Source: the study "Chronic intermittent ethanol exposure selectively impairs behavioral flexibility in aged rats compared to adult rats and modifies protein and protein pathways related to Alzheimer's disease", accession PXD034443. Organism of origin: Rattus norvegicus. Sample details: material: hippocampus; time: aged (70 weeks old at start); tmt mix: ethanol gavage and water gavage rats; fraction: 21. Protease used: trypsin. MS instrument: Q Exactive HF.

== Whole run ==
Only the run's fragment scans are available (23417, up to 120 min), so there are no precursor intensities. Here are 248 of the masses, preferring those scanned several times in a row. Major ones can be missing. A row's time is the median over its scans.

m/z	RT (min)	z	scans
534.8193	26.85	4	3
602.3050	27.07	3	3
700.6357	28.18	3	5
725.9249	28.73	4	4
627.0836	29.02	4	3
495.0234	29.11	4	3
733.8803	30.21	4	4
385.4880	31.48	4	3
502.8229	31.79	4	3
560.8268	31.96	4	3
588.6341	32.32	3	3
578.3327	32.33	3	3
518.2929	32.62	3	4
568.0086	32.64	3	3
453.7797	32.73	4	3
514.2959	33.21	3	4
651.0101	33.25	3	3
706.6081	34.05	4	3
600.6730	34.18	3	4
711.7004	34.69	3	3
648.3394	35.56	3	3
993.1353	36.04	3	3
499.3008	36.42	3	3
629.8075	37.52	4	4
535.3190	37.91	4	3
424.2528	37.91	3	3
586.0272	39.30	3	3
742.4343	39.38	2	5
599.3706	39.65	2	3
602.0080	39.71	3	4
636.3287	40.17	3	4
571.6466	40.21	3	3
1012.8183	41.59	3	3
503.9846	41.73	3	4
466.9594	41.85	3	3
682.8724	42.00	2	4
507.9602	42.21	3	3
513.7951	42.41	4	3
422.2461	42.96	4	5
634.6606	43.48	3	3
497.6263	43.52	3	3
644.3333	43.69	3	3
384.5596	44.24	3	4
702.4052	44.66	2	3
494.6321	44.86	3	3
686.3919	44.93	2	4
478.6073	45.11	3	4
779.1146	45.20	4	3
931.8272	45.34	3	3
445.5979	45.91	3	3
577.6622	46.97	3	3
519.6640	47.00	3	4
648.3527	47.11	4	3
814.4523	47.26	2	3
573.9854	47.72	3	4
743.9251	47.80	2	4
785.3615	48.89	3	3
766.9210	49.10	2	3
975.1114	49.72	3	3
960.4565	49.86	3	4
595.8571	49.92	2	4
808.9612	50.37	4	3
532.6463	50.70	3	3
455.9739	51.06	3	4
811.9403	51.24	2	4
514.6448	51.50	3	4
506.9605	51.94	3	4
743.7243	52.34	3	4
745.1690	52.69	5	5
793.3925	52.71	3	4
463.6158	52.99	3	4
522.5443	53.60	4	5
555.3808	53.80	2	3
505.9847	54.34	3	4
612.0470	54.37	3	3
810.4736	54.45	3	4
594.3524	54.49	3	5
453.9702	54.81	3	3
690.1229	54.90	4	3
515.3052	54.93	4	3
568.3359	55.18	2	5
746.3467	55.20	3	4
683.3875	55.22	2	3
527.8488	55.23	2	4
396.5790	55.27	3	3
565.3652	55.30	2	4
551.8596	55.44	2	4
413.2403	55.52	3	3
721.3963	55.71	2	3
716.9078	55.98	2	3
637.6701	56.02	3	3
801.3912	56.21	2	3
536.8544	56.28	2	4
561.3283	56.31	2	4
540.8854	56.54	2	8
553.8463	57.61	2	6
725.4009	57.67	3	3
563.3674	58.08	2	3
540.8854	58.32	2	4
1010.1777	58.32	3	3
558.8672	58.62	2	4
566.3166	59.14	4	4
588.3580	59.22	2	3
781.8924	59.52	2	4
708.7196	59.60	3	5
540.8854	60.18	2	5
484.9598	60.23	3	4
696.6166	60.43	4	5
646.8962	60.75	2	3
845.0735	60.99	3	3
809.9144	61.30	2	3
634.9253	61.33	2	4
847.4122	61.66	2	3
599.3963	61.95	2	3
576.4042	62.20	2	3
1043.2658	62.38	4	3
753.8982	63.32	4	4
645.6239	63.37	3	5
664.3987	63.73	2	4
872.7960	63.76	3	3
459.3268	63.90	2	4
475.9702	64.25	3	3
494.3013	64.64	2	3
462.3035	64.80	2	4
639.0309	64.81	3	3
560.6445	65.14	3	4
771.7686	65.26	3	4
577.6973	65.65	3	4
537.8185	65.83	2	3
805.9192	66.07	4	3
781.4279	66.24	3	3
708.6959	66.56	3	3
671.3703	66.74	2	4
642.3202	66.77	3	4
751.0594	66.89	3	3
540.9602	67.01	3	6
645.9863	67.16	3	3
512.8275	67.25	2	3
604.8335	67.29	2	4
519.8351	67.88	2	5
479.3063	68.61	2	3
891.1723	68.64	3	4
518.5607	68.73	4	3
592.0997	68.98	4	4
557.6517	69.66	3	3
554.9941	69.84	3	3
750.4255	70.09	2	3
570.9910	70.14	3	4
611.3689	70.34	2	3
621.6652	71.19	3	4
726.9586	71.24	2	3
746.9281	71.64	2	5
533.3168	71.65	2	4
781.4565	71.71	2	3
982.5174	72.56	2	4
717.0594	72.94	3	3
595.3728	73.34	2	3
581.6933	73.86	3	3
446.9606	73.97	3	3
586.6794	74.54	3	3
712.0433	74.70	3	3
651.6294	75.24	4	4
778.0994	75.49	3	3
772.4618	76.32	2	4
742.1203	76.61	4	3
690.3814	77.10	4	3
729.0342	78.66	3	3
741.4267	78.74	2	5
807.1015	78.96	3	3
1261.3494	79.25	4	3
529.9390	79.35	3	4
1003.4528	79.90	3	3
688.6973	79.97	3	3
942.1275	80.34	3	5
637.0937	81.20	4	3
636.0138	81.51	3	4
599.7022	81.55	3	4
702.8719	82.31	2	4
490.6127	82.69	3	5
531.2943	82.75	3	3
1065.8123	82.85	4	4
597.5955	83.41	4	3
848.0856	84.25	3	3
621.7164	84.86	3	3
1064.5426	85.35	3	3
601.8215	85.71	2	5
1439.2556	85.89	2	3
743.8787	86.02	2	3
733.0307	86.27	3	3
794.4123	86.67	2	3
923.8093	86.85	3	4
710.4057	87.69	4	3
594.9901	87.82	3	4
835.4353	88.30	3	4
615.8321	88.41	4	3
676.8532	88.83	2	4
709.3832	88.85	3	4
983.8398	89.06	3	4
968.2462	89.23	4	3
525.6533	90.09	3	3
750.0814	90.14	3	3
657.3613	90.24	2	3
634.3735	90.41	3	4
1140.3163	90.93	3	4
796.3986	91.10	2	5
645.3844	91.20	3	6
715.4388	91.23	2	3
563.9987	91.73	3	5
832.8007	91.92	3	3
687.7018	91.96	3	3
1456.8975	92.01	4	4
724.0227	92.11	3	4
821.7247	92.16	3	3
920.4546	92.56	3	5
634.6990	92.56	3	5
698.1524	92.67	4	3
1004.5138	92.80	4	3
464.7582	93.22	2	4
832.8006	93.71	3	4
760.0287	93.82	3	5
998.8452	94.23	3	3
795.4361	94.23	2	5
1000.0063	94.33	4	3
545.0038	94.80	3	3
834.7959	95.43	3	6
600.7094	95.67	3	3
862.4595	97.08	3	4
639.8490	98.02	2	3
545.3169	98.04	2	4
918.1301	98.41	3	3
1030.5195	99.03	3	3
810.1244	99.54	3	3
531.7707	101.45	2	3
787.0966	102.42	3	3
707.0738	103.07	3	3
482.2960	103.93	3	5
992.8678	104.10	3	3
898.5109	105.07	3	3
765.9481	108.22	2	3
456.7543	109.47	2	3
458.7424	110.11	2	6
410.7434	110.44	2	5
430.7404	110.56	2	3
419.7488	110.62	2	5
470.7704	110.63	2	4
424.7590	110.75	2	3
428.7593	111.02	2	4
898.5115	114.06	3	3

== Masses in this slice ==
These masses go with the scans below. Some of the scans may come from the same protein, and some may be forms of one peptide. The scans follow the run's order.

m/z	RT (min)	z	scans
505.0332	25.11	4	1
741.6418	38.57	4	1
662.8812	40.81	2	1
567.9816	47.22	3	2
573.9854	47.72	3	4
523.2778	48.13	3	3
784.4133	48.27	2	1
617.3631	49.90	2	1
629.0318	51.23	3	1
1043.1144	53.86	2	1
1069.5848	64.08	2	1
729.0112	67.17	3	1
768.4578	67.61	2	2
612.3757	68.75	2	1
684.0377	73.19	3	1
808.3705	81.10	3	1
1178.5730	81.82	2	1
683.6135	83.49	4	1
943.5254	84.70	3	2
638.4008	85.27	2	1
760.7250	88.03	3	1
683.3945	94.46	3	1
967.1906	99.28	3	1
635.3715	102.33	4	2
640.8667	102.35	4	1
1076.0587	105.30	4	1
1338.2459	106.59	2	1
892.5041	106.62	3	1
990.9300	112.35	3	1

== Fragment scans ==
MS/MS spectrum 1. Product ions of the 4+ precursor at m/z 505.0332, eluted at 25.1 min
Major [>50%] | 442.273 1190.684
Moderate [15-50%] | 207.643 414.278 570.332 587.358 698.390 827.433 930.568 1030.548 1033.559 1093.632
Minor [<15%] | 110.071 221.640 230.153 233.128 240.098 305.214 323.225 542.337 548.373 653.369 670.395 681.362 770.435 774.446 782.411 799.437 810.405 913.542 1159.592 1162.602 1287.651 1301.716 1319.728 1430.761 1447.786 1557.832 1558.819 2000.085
Peak labels:
548.373	y(2)
930.568	y(5)
1093.632	y(6)
1190.684	y(7)
1319.728	y(8)
1447.786	y(9)
442.273	b(1)
221.640	b(1)(2+)
570.332	b(2)
698.390	b(3)
827.433	b(4)
913.542	y(5)-NH3
1301.716	y(8)-H2O
1430.761	y(9)-NH3
1557.832	y(10)-H2O
1558.819	y(10)-NH3
681.362	b(3)-NH3
810.405	b(4)-NH3
414.278	a(1)
542.337	a(2)
670.395	a(3)
799.437	a(4)
110.071	Imm-H
305.214	tag ion
Interpretation: [TMTpro]-HQQEPYPERPK[TMTpro] [0.99]
Source protein: Centrosomal protein 170B (Cep170b, D4A1G8)

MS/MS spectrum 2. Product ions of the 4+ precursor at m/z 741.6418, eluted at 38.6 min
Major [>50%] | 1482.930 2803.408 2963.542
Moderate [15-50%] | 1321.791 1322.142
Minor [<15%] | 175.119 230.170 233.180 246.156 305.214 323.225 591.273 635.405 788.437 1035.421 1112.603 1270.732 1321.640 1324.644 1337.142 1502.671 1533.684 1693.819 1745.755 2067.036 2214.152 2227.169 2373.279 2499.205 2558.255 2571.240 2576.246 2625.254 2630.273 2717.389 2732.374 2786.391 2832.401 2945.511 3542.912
Peak labels:
175.119	y(1)
246.156	y(2)
591.273	y(5)
1035.421	y(9)
1693.819	y(12)
2227.169	y(14)
1270.732	b(6)
2373.279	b(13)
2963.542	precursor
305.214	tag ion
Interpretation: [TMTpro]-SMVN[Deamidated]TK[TMTpro]PEK[TMTpro]AEEDSEEAR [0.85]
Source protein: Hsp90 co-chaperone Cdc37 (Cdc37, Q63692)

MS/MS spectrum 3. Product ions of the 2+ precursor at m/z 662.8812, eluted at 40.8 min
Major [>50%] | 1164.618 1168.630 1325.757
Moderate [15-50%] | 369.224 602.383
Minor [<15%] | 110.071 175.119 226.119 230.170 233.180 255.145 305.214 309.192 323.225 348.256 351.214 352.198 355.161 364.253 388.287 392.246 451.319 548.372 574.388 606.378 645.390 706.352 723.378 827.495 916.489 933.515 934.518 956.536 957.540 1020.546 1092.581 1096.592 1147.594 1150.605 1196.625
Peak labels:
175.119	y(1)
369.224	y(3)
723.378	y(6)
933.515	y(8)
392.246	b(1)
602.383	b(3)
827.495	b(5)
956.536	b(6)
255.145	y(2)-NH3
351.214	y(3)-H2O
352.198	y(3)-NH3
706.352	y(6)-NH3
916.489	y(8)-NH3
364.253	a(1)
574.388	a(3)
355.161	internal PQE
305.214	tag ion
Interpretation: [TMTpro]-SPLPQEPPR [0.99]
Source protein: Alpha-1-inhibitor 3 (A1i3, P14046)

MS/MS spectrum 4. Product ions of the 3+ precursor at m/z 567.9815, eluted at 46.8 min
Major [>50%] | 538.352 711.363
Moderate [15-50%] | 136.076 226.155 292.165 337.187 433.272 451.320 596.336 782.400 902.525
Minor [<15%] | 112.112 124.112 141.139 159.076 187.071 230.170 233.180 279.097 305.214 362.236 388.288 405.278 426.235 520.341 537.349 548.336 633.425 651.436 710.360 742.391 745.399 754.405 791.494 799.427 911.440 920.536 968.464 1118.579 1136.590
Peak labels:
451.320	y(1)
538.352	y(2)
651.436	y(3)
920.536	y(6)
362.236	b(1)
433.272	b(2)
596.336	b(3)
711.363	b(4)
782.400	b(5)
520.341	y(2)-H2O
633.425	y(3)-H2O
791.494	y(5)-H2O
902.525	y(6)-H2O
405.278	a(2)
754.405	a(5)
159.076	internal GT
187.071	internal DA
279.097	internal YD
136.076	Imm-Y
305.214	tag ion
Interpretation: [TMTpro]-GAYDAQ[Ammonia-loss]GTLSK[TMTpro] [0.75]
Source protein: Myelin basic protein (Mbp, P02688), if the peptide is right

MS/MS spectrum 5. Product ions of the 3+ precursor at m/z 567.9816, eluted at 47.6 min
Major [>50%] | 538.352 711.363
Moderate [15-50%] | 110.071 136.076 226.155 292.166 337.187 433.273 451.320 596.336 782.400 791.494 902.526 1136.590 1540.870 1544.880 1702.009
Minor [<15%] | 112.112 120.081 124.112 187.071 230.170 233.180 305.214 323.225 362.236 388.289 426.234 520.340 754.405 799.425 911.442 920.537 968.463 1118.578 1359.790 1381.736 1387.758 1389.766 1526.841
Peak labels:
451.320	y(1)
538.352	y(2)
920.537	y(6)
362.236	b(1)
433.273	b(2)
596.336	b(3)
711.363	b(4)
782.400	b(5)
520.340	y(2)-H2O
791.494	y(5)-H2O
902.526	y(6)-H2O
754.405	a(5)
187.071	internal DA
136.076	Imm-Y
305.214	tag ion
Interpretation: [TMTpro]-GAYDAQ[Ammonia-loss]GTLSK[TMTpro] [0.75]
Source protein: Myelin basic protein (Mbp, P02688), if the peptide is right

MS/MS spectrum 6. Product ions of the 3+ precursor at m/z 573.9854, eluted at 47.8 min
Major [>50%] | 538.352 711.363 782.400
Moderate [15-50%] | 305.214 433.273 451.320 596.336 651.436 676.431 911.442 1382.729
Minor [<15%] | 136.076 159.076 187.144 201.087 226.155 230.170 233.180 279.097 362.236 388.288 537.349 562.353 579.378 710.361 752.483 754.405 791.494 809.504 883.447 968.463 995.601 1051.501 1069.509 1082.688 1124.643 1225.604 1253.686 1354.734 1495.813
Peak labels:
451.320	y(1)
538.352	y(2)
651.436	y(3)
752.483	y(4)
809.504	y(5)
362.236	b(1)
433.273	b(2)
596.336	b(3)
711.363	b(4)
782.400	b(5)
911.442	b(6)
968.463	b(7)
1069.509	b(8)
791.494	y(5)-H2O
1051.501	b(8)-H2O
754.405	a(5)
883.447	a(6)
159.076	internal GT
201.087	internal AQ[Deamidated]
279.097	internal YD
136.076	Imm-Y
305.214	tag ion
Interpretation: [TMTpro]-GAYDAQ[Deamidated]GTLSK[TMTpro] [0.99]
Source protein: Myelin basic protein (Mbp, P02688)

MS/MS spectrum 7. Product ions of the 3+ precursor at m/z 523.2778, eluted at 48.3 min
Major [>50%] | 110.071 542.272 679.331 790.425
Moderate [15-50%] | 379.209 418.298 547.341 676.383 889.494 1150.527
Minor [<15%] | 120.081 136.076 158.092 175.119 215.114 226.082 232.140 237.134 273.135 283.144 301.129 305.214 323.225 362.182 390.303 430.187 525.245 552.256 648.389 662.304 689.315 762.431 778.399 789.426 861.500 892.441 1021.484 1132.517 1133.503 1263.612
Peak labels:
175.119	y(1)
232.140	y(2)
379.209	y(3)
542.272	y(4)
679.331	y(5)
778.399	y(6)
892.441	y(7)
1021.484	y(8)
1150.527	y(9)
418.298	b(1)
547.341	b(2)
676.383	b(3)
790.425	b(4)
889.494	b(5)
158.092	y(1)-NH3
215.114	y(2)-NH3
362.182	y(3)-NH3
525.245	y(4)-NH3
662.304	y(5)-NH3
1132.517	y(9)-H2O
1133.503	y(9)-NH3
390.303	a(1)
648.389	a(3)
762.431	a(4)
861.500	a(5)
237.134	internal VH
273.135	internal HY-CO
301.129	internal HY
110.071	Imm-H
120.081	Imm-F
136.076	Imm-Y
305.214	tag ion
Interpretation: [TMTpro]-LEENVHYFGR [0.99]
Source protein: Complex I assembly factor ACAD9, mitochondrial (Acad9, B1WC61)

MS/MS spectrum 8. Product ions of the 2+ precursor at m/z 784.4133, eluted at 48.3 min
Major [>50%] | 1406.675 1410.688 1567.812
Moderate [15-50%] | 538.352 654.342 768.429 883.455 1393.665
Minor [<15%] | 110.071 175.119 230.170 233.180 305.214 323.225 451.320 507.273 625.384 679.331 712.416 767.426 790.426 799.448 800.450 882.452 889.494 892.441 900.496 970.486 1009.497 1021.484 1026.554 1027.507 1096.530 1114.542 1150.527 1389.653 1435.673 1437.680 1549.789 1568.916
The same neutral mass as scan 7, at another charge and at about the same time. The peaks in common include scan 7's b(4), b(5), y(1), y(5), y(7), y(8) and y(9).
Peak labels:
175.119	y(1)
679.331	y(5)
892.441	y(7)
1021.484	y(8)
1150.527	y(9)
790.426	b(4)
889.494	b(5)
1026.554	b(6)
1567.812	precursor
110.071	Imm-H
305.214	tag ion
Interpretation: [TMTpro]-LEENVHYFGR [0.90]
Source protein: Complex I assembly factor ACAD9, mitochondrial (Acad9, B1WC61)
Probable second peptide in the scan: [TMTpro]-DSFIDSGSSSC[Carbamidomethyl]TSSSSK[TMTpro] (3+, m/z 783.05): y(1) 451.320, b(2) 507.273, y(2) 538.352, y(3) 625.384, b(3) 654.342, y(4) 712.416, b(4) 767.426, y(5) 799.448, b(5) 882.452, y(6) 900.496

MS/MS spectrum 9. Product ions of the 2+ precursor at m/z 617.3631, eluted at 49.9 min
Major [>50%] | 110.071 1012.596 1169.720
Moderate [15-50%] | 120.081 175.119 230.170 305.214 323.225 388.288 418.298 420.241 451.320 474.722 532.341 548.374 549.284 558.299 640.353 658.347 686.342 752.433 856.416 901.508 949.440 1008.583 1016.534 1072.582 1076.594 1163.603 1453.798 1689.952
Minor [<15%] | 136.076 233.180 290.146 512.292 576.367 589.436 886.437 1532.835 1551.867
Peak labels: no assignments
Interpretation: not identified

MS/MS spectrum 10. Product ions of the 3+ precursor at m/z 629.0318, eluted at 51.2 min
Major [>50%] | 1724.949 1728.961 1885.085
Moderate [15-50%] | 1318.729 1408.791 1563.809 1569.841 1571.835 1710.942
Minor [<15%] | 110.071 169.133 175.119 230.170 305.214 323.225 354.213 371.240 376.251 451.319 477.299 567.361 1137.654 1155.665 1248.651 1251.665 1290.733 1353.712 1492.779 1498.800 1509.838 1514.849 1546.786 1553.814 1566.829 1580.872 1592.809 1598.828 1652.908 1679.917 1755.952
Peak labels: no assignments
Interpretation: unknown

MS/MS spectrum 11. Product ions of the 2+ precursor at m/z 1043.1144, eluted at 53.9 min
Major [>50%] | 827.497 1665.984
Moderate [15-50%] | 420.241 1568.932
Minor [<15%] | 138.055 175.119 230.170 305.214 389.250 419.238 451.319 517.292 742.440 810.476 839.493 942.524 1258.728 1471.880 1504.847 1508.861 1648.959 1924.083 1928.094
Peak labels:
175.119	y(1)
389.250	y(3)
827.497	y(7)
942.524	y(8)
1471.880	y(10)
1568.932	y(11)
1665.984	y(12)
420.241	b(1)
517.292	b(2)
1258.728	b(6)
810.476	y(7)-NH3
1648.959	y(12)-NH3
742.440	internal PPK[TMTpro]D
839.493	internal PPPK[TMTpro]D
305.214	tag ion
Interpretation: [TMTpro]-DPPPK[TMTpro]DPVIETIR [0.99]
Source protein: Alpha-1-inhibitor 3 (A1i3, P14046) (or a close relative)

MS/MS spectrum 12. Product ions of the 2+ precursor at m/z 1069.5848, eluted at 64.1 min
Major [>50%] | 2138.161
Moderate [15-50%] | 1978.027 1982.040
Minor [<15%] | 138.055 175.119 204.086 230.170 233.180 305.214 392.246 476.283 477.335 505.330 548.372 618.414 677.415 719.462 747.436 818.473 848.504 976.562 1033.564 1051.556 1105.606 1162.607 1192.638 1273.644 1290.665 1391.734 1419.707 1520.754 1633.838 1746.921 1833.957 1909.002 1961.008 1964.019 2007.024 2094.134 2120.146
Peak labels:
175.119	y(1)
476.283	y(4)
747.436	y(7)
818.473	y(8)
1033.564	y(10)
1162.607	y(11)
1290.665	y(12)
1419.707	y(13)
1520.754	y(14)
1633.838	y(15)
1746.921	y(16)
392.246	b(1)
505.330	b(2)
618.414	b(3)
719.462	b(4)
848.504	b(5)
976.562	b(6)
1105.606	b(7)
1192.638	b(8)
1391.734	b(10)
1273.644	y(12)-NH3
477.335	a(2)
2138.161	precursor
305.214	tag ion
Interpretation: [TMTpro]-SILTEQESQASAITVTR [0.99]
Source protein: Ras homolog gene family member T1 (Rhot1, A0A0G2K777)

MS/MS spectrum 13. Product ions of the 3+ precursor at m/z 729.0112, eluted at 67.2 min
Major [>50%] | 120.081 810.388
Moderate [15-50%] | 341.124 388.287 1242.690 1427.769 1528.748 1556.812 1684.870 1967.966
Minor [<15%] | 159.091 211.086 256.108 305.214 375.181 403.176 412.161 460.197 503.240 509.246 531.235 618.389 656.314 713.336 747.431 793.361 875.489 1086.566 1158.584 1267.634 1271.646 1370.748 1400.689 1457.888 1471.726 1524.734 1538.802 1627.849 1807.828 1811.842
Peak labels: no assignments
Interpretation: unassigned

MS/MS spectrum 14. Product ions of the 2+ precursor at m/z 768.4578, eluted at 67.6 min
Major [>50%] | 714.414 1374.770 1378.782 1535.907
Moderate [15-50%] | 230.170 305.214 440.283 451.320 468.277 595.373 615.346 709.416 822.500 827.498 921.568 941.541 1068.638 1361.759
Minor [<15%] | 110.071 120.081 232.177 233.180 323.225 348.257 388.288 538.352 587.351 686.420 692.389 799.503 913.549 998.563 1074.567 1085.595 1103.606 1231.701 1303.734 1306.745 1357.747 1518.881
Peak labels:
451.320	y(1)
538.352	y(2)
595.373	y(3)
709.416	y(4)
822.500	y(5)
921.568	y(6)
1068.638	y(7)
468.277	b(1)
615.346	b(2)
714.414	b(3)
827.498	b(4)
941.541	b(5)
998.563	b(6)
1085.595	b(7)
692.389	y(4)-NH3
440.283	a(1)
587.351	a(2)
686.420	a(3)
799.503	a(4)
913.549	a(5)
1535.907	precursor
120.081	Imm-F
305.214	tag ion
Interpretation: [TMTpro]-YFVLNGSK[TMTpro] [0.99]
Source protein: Complex I assembly factor ACAD9, mitochondrial (Acad9, B1WC61)

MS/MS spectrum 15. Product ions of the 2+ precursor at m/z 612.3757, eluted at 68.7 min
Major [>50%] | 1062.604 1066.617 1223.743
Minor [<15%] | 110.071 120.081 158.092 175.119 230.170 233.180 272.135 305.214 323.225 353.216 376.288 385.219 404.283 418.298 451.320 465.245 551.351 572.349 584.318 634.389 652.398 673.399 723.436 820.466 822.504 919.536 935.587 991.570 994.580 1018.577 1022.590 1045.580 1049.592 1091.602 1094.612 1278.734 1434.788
Peak labels:
175.119	y(1)
572.349	y(5)
673.399	y(6)
820.466	y(7)
404.283	b(1)
551.351	b(2)
652.398	b(3)
723.436	b(4)
822.504	b(5)
935.587	b(6)
158.092	y(1)-NH3
272.135	y(2)-NH3
385.219	y(3)-NH3
634.389	b(3)-H2O
376.288	a(1)
1223.743	precursor
120.081	Imm-F
305.214	tag ion
Interpretation: [TMTpro]-VFTAVLNR [0.99]
Source protein: Ras homolog gene family member T1 (Rhot1, A0A0G2K777)

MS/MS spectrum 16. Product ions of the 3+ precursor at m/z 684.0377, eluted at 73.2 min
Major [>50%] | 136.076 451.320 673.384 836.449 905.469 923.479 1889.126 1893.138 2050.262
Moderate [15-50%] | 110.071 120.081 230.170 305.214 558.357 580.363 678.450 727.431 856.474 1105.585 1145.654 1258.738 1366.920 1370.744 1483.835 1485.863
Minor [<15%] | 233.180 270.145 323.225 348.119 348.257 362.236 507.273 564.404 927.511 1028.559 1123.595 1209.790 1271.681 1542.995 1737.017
Peak labels:
451.320	y(1)
580.363	y(2)
727.431	y(3)
856.474	y(4)
927.511	y(5)
1028.559	y(6)
362.236	b(1)
558.357	b(3)
673.384	b(4)
836.449	b(5)
923.479	b(6)
1123.595	b(8)
905.469	b(6)-H2O
1105.585	b(8)-H2O
120.081	Imm-F
136.076	Imm-Y
305.214	tag ion
Interpretation: [TMTpro]-GPVDYSVTAEFEK[TMTpro] [0.99]
Source protein: GPALPP motifs-containing protein 1 (Gpalpp1, Q4V893)

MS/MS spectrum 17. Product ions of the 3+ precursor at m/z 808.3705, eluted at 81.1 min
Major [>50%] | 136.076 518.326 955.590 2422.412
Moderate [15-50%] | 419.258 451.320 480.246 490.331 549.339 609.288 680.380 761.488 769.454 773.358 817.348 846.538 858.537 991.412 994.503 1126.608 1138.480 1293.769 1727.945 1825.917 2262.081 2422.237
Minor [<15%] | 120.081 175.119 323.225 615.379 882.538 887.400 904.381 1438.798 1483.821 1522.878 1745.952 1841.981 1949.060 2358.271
Peak labels:
175.119	y(1)
817.348	y(6)
904.381	y(7)
991.412	y(8)
1138.480	y(9)
549.339	b(2)
680.380	b(3)
994.503	b(6)
120.081	Imm-F
136.076	Imm-Y
Interpretation: [TMTpro]-MIMEGQYQFSSPEWDDR [0.99]
Source protein: Phosphorylase b kinase gamma catalytic chain, liver/testis isoform (Phkg2, P31325)

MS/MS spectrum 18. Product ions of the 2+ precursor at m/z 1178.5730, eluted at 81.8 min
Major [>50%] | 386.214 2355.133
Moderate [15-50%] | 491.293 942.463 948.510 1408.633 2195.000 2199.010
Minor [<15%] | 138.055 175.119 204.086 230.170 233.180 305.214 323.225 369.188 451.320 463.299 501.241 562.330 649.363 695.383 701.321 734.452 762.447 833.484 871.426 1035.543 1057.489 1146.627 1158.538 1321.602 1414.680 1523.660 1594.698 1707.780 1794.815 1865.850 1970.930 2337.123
Peak labels:
175.119	y(1)
386.214	y(4)
501.241	y(5)
701.321	y(7)
871.426	y(9)
942.463	y(10)
1057.489	y(11)
1158.538	y(12)
1321.602	y(13)
1408.633	y(14)
1523.660	y(15)
1594.698	y(16)
1707.780	y(17)
1794.815	y(18)
1865.850	y(19)
491.293	b(1)
562.330	b(2)
649.363	b(3)
762.447	b(4)
833.484	b(5)
948.510	b(6)
1035.543	b(7)
1414.680	b(10)
1970.930	b(16)
369.188	y(4)-NH3
463.299	a(1)
734.452	a(4)
305.214	tag ion
Interpretation: [TMTpro]-WASLADSYTDAGLAEDGPGR [0.99]
Source protein: Centrosomal protein 170B (Cep170b, D4A1G8)

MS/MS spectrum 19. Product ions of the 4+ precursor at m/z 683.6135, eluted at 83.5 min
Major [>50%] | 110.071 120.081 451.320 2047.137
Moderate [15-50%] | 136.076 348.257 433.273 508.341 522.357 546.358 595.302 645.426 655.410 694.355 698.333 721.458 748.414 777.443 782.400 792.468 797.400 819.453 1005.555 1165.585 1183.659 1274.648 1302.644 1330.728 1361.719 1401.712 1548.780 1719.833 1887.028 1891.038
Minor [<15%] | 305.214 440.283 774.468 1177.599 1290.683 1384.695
Peak labels:
451.320	y(1)
508.341	y(2)
655.410	y(3)
792.468	y(4)
1183.659	y(7)
1330.728	y(8)
777.443	b(5)
1005.555	b(7)
1165.585	b(8)
1302.644	b(9)
1401.712	b(10)
1548.780	b(11)
1384.695	b(10)-NH3
1274.648	a(9)
110.071	Imm-H
120.081	Imm-F
305.214	tag ion
Interpretation: [TMTpro]-TLSGNIDC[Carbamidomethyl]HVFPFFHFGK[TMTpro] [0.99]
Source protein: Palmitoyl thioesterase CPT1C (Cpt1c, F1LN46)

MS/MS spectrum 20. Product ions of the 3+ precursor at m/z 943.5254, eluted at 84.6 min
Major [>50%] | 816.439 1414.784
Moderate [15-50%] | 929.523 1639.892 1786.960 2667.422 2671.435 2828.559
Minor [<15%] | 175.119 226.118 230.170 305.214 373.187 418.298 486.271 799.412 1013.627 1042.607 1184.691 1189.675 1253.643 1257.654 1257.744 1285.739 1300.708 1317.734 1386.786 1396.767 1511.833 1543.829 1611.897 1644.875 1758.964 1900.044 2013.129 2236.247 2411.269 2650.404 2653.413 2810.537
Peak labels:
175.119	y(1)
1900.044	y(15)
2013.129	y(16)
816.439	b(7)
929.523	b(8)
1189.675	b(10)
1317.734	b(11)
1300.708	b(11)-NH3
1414.784	precursor(2+)
2828.559	precursor
Interpretation: GFLFLHTLFIQRGRHETTWTVLR [0.60]
Source protein: Ras homolog gene family member T1 (Rhot1, A0A0G2K777), if the peptide is right

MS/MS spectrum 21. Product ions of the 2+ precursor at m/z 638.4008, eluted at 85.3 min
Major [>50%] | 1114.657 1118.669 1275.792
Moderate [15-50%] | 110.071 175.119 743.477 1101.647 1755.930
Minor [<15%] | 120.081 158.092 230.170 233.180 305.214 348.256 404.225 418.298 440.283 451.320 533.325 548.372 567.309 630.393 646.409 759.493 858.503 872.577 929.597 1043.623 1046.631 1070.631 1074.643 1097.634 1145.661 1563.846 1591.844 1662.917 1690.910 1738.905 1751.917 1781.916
Peak labels:
175.119	y(1)
404.225	y(4)
630.393	y(6)
743.477	y(7)
858.503	y(8)
418.298	b(1)
533.325	b(2)
646.409	b(3)
759.493	b(4)
872.577	b(5)
929.597	b(6)
158.092	y(1)-NH3
1275.792	precursor
305.214	tag ion
Interpretation: [TMTpro]-LDILLGTAR [0.99]
Source protein: Interleukin-1 receptor-associated kinase 1 (Irak1, A0A0G2JYX9)

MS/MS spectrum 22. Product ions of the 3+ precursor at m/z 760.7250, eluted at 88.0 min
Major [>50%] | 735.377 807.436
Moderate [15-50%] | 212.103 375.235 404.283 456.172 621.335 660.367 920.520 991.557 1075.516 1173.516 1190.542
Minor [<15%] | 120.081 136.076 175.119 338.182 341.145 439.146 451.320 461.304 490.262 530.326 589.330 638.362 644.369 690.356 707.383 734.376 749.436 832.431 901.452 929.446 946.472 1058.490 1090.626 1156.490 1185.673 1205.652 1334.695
Peak labels:
175.119	y(1)
375.235	y(3)
490.262	y(4)
589.330	y(5)
660.367	y(6)
807.436	y(7)
920.520	y(8)
991.557	y(9)
1090.626	y(10)
1205.652	y(11)
1334.695	y(12)
404.283	b(1)
461.304	b(2)
621.335	b(3)
735.377	b(4)
832.431	b(5)
946.472	b(6)
1075.516	b(7)
1190.542	b(8)
929.446	b(6)-NH3
1058.490	b(7)-NH3
1173.516	b(8)-NH3
707.383	a(4)
212.103	internal NP
341.145	internal PNE
456.172	internal PNED
120.081	Imm-F
Interpretation: [TMTpro]-VGC[Carbamidomethyl]NPNEDVAIFAVDSLR [0.99]
Source protein: Brefeldin A-inhibited guanine nucleotide-exchange protein 2 (Arfgef2, Q7TSU1) (or a close relative)

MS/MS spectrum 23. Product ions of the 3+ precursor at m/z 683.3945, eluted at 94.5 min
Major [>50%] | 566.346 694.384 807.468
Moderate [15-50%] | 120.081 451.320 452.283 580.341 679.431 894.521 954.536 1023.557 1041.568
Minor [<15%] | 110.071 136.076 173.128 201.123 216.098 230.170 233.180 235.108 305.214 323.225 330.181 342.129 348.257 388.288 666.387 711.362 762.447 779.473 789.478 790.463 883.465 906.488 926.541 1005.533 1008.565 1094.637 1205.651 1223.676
Peak labels:
451.320	y(1)
566.346	y(2)
679.431	y(3)
894.521	y(5)
1094.637	y(7)
452.283	b(1)
580.341	b(2)
694.384	b(3)
807.468	b(4)
954.536	b(5)
1041.568	b(6)
789.478	y(4)-H2O
790.463	y(4)-NH3
1023.557	b(6)-H2O
1223.676	b(8)-H2O
666.387	a(3)
779.473	a(4)
926.541	a(5)
173.128	internal SL-CO
201.123	internal SL
216.098	internal SQ
235.108	internal FS
120.081	Imm-F
305.214	tag ion
Interpretation: [TMTpro]-FQNLFSLSQLDK[TMTpro] [0.99]
Source protein: Complex I assembly factor ACAD9, mitochondrial (Acad9, B1WC61)

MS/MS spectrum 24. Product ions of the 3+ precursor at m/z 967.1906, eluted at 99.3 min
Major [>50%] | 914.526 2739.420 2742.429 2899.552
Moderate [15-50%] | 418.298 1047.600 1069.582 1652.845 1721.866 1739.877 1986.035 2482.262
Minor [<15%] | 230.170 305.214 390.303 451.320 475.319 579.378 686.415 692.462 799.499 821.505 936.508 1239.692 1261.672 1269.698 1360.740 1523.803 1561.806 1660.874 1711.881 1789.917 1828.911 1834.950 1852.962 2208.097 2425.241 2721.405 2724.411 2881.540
Peak labels:
451.320	y(1)
579.378	y(2)
692.462	y(3)
821.505	y(4)
1047.600	y(6)
1561.806	y(10)
1660.874	y(11)
1789.917	y(12)
1986.035	y(14)
2425.241	y(19)
2482.262	y(20)
418.298	b(1)
475.319	b(2)
686.415	b(5)
799.499	b(6)
914.526	b(7)
1239.692	b(10)
1652.845	b(13)
1739.877	b(14)
1852.962	b(15)
2208.097	b(18)
1721.866	b(14)-H2O
1834.950	b(15)-H2O
390.303	a(1)
1711.881	a(14)
2899.552	precursor
305.214	tag ion
Interpretation: [TMTpro]-LGPGGLDPVEVYESLPEELQK[TMTpro] plus a sodium ion in place of a proton (+21.982 Da), site not determined [0.90]
Source protein: Hsp90 co-chaperone Cdc37 (Cdc37, Q63692)

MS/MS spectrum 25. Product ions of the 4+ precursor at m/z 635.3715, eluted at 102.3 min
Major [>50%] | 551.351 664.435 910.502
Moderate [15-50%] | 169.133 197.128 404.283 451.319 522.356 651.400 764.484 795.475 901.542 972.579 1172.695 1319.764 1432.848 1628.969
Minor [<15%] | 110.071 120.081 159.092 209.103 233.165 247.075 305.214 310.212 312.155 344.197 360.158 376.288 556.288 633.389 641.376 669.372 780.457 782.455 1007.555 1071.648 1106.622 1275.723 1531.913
Peak labels:
451.319	y(1)
522.356	y(2)
651.400	y(3)
764.484	y(4)
901.542	y(5)
972.579	y(6)
1071.648	y(7)
1172.695	y(8)
1319.764	y(9)
1432.848	y(10)
1531.913	y(11)
1628.969	y(12)
404.283	b(1)
551.351	b(2)
664.435	b(3)
795.475	b(4)
910.502	b(5)
1007.555	b(6)
1106.622	b(7)
633.389	y(3)-H2O
376.288	a(1)
169.133	internal PV-CO
197.128	internal PV
209.103	internal AH
247.075	internal MD
310.212	internal PVI
312.155	internal DPV
360.158	internal LMD
110.071	Imm-H
120.081	Imm-F
305.214	tag ion
Interpretation: [TMTpro]-VFLMDPVIFTVAHLEAK[TMTpro] [0.99]
Source protein: Adhesion G protein-coupled receptor L1 (Adgrl1, O88917)

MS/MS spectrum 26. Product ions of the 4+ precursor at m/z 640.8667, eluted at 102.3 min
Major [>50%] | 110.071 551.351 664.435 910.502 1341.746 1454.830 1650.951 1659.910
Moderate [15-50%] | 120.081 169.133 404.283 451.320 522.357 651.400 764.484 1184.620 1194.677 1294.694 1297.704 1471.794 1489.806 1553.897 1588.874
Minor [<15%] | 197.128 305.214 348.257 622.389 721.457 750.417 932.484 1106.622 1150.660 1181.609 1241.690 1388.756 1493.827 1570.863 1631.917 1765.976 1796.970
Peak labels: no assignments
Interpretation: not identified

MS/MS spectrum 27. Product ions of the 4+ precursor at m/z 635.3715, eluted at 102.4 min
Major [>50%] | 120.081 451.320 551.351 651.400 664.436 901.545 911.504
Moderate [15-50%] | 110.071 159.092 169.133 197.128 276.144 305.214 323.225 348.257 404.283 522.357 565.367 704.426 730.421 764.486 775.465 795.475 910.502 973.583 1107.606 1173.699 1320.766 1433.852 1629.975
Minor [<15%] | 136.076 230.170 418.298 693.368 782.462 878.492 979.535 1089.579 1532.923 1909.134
Same precursor as scan 25 and at about the same time. Recurring here: scan 25's b(3), b(4), b(5), y(1), y(2), y(3), y(4) and y(5).
Peak labels:
451.320	y(1)
522.357	y(2)
651.400	y(3)
764.486	y(4)
901.545	y(5)
404.283	b(1)
551.351	b(2)
664.436	b(3)
795.475	b(4)
910.502	b(5)
169.133	internal PV-CO
197.128	internal PV
110.071	Imm-H
120.081	Imm-F
305.214	tag ion
Interpretation: [TMTpro]-VFLMDPVIFTVAHLEAK[TMTpro] [0.99]
Source protein: Adhesion G protein-coupled receptor L1 (Adgrl1, O88917)

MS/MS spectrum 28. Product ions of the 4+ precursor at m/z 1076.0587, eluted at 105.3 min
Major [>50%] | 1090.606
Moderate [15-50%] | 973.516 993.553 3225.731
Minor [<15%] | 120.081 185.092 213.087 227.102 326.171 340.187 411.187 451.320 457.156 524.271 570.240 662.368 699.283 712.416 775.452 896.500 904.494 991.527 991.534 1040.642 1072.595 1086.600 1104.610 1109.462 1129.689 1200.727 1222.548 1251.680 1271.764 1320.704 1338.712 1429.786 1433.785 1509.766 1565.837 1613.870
Peak labels:
451.320	y(1)
712.416	y(4)
896.500	y(6)
993.553	y(7)
1090.606	y(8)
1429.786	y(11)
1613.870	y(13)
662.368	b(3)
775.452	b(4)
904.494	b(5)
991.527	b(6)
1104.610	b(7)
1251.680	b(8)
1338.712	b(9)
1565.837	b(11)
1072.595	y(8)-H2O
973.516	b(6)-H2O
1086.600	b(7)-H2O
1320.704	b(9)-H2O
1433.785	b(10)-H2O
185.092	internal PS
213.087	internal PD
227.102	internal EP
326.171	internal PDL
340.187	internal IEP
411.187	internal EPSP
457.156	internal PDED
524.271	internal PSPEI
570.240	internal PDEDI
699.283	internal PDEDIE
120.081	Imm-F
Interpretation: [TMTpro]-EIDLESIFSLNPDLVPDEDIEPSPEIPPPSSSSK[TMTpro] [0.90]
Source protein: Kinesin-like protein KIF2A (Kif2a, Q9WV63)

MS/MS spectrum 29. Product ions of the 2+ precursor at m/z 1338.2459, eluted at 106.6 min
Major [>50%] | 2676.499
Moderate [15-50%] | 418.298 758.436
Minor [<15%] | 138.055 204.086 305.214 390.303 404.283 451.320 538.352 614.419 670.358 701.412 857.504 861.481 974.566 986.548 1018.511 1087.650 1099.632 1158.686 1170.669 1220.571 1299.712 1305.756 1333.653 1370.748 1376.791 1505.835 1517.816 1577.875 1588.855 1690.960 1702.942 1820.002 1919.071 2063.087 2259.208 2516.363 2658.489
Peak labels:
451.320	y(1)
538.352	y(2)
701.412	y(3)
758.436	y(4)
857.504	y(5)
986.548	y(6)
1099.632	y(7)
1170.669	y(8)
1299.712	y(9)
1370.748	y(10)
1517.816	y(11)
1588.855	y(12)
418.298	b(1)
614.419	b(3)
861.481	b(5)
974.566	b(6)
1087.650	b(7)
1158.686	b(8)
1305.756	b(9)
1376.791	b(10)
1505.835	b(11)
390.303	a(1)
670.358	internal PVSC[Carbamidomethyl]LI
305.214	tag ion
Interpretation: [TMTpro]-IPVSC[Carbamidomethyl]LIAFAEALEVGYSK[TMTpro] [0.99]
Source protein: Phosphodiesterase (Pde1a, A0A8I5Y792)

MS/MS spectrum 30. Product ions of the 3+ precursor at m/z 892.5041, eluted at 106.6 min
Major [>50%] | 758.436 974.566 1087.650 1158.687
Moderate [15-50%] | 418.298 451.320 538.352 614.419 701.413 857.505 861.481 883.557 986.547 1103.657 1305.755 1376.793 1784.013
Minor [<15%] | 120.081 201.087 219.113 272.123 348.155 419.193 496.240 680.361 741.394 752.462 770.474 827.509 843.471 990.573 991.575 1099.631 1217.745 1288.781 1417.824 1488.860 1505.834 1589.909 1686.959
Same neutral mass as scan 29, in a different charge state and at about the same time. The peaks in common include that scan's b(11), y(1), y(2), y(3), y(4), y(5), y(6) and y(7).
Peak labels:
451.320	y(1)
538.352	y(2)
701.413	y(3)
758.436	y(4)
857.505	y(5)
986.547	y(6)
1099.631	y(7)
418.298	b(1)
614.419	b(3)
861.481	b(5)
974.566	b(6)
1087.650	b(7)
1158.687	b(8)
1305.755	b(9)
1376.793	b(10)
1505.834	b(11)
843.471	b(5)-H2O
201.087	internal AE
219.113	internal AF
272.123	internal AEA
348.155	internal FAE
419.193	internal AFAE
120.081	Imm-F
Interpretation: [TMTpro]-IPVSC[Carbamidomethyl]LIAFAEALEVGYSK[TMTpro] [0.99]
Source protein: Phosphodiesterase (Pde1a, A0A8I5Y792)

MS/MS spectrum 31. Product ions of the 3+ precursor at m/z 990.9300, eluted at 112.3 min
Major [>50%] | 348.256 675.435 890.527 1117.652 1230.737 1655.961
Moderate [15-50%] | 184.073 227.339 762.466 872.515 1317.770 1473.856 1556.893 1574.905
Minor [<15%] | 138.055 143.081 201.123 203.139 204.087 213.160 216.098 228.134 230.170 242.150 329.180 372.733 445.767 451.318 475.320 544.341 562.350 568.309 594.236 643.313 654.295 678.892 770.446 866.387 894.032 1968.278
Peak labels:
203.139	y(2)
475.320	b(2)
562.350	b(3)
675.435	b(4)
762.466	b(5)
890.527	b(6)
1117.652	b(8)
1230.737	b(9)
1317.770	b(10)
1473.856	b(12)
1574.905	b(13)
544.341	b(3)-H2O
872.515	b(6)-H2O
1556.893	b(13)-H2O
1655.961	b(14)-H2O
143.081	internal AA
201.123	internal LS
213.160	internal VL
216.098	internal SQ
228.134	internal QV
242.150	internal QL
329.180	internal ISQ
Interpretation: [TMTpro]-GLSISQVQLSGVTVLVLAVLSSAGLAAI [0.90]
Source protein: Succinate dehydrogenase cytochrome b560 subunit, mitochondrial (Sdhc, F7FI92)

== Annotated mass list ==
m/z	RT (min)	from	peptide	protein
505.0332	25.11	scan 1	[TMTpro]-HQQEPYPERPK[TMTpro]	Cep170b
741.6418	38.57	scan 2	[TMTpro]-SMVN[Deamidated]TK[TMTpro]PEK[TMTpro]AEEDSEEAR	Cdc37
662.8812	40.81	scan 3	[TMTpro]-SPLPQEPPR	A1i3
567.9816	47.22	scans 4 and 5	[TMTpro]-GAYDAQ[Ammonia-loss]GTLSK[TMTpro] (uncertain)	Mbp, if the peptide is right
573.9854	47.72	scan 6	[TMTpro]-GAYDAQ[Deamidated]GTLSK[TMTpro]	Mbp
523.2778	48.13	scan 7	[TMTpro]-LEENVHYFGR	Acad9
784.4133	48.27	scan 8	[TMTpro]-LEENVHYFGR	Acad9
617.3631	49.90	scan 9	no label	-
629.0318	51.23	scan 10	no label	-
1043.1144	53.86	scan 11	[TMTpro]-DPPPK[TMTpro]DPVIETIR	A1i3 (or a close relative)
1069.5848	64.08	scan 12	[TMTpro]-SILTEQESQASAITVTR	Rhot1
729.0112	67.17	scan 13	no label	-
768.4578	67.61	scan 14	[TMTpro]-YFVLNGSK[TMTpro]	Acad9
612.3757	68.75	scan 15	[TMTpro]-VFTAVLNR	Rhot1
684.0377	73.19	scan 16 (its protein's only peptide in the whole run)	[TMTpro]-GPVDYSVTAEFEK[TMTpro]	Gpalpp1 (rests on one peptide)
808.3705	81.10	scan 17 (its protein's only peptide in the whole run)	[TMTpro]-MIMEGQYQFSSPEWDDR	Phkg2 (rests on one peptide)
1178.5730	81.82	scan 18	[TMTpro]-WASLADSYTDAGLAEDGPGR	Cep170b
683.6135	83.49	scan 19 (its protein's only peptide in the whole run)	[TMTpro]-TLSGNIDC[Carbamidomethyl]HVFPFFHFGK[TMTpro]	Cpt1c (rests on one peptide)
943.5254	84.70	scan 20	GFLFLHTLFIQRGRHETTWTVLR (uncertain)	Rhot1, if the peptide is right
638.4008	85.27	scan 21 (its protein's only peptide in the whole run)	[TMTpro]-LDILLGTAR	Irak1 (rests on one peptide)
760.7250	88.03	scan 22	[TMTpro]-VGC[Carbamidomethyl]NPNEDVAIFAVDSLR	Arfgef2 (or a close relative)
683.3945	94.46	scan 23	[TMTpro]-FQNLFSLSQLDK[TMTpro]	Acad9
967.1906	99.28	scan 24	[TMTpro]-LGPGGLDPVEVYESLPEELQK[TMTpro] plus a sodium ion in place of a proton (+21.982 Da), site not determined	Cdc37
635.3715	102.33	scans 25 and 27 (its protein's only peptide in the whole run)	[TMTpro]-VFLMDPVIFTVAHLEAK[TMTpro]	Adgrl1 (rests on one peptide)
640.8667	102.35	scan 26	no label	-
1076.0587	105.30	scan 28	[TMTpro]-EIDLESIFSLNPDLVPDEDIEPSPEIPPPSSSSK[TMTpro]	Kif2a
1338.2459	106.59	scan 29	[TMTpro]-IPVSC[Carbamidomethyl]LIAFAEALEVGYSK[TMTpro]	Pde1a
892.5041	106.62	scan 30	[TMTpro]-IPVSC[Carbamidomethyl]LIAFAEALEVGYSK[TMTpro]	Pde1a
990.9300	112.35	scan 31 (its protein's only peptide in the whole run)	[TMTpro]-GLSISQVQLSGVTVLVLAVLSSAGLAAI	Sdhc (rests on one peptide)

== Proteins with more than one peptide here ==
- Scans 1 and 18: 2 peptides of Centrosomal protein 170B (Cep170b, D4A1G8). These scans cover residues 186-196 and 663-682 of its 1575 residues.
- Scans 2 and 24: 2 peptides of Hsp90 co-chaperone Cdc37 (Cdc37, Q63692). These scans cover residues 128-145 and 288-308 of its 379 residues.
- Scans 3 and 11: 2 peptides of Alpha-1-inhibitor 3 (A1i3, P14046). These scans cover residues 713-721 and 723-735 of its 1477 residues. 1 of the peptides could also come from a close relative.
- Scans 7, 8, 14 and 23: 3 peptides of Complex I assembly factor ACAD9, mitochondrial (Acad9, B1WC61). These scans cover residues 208-215, 505-514 and 581-592 of its 625 residues.
- Scans 12 and 15: 2 peptides of Ras homolog gene family member T1 (Rhot1, A0A0G2K777). These scans cover residues 400-416 and 659-666 of its 752 residues. Scan 20 may belong here too.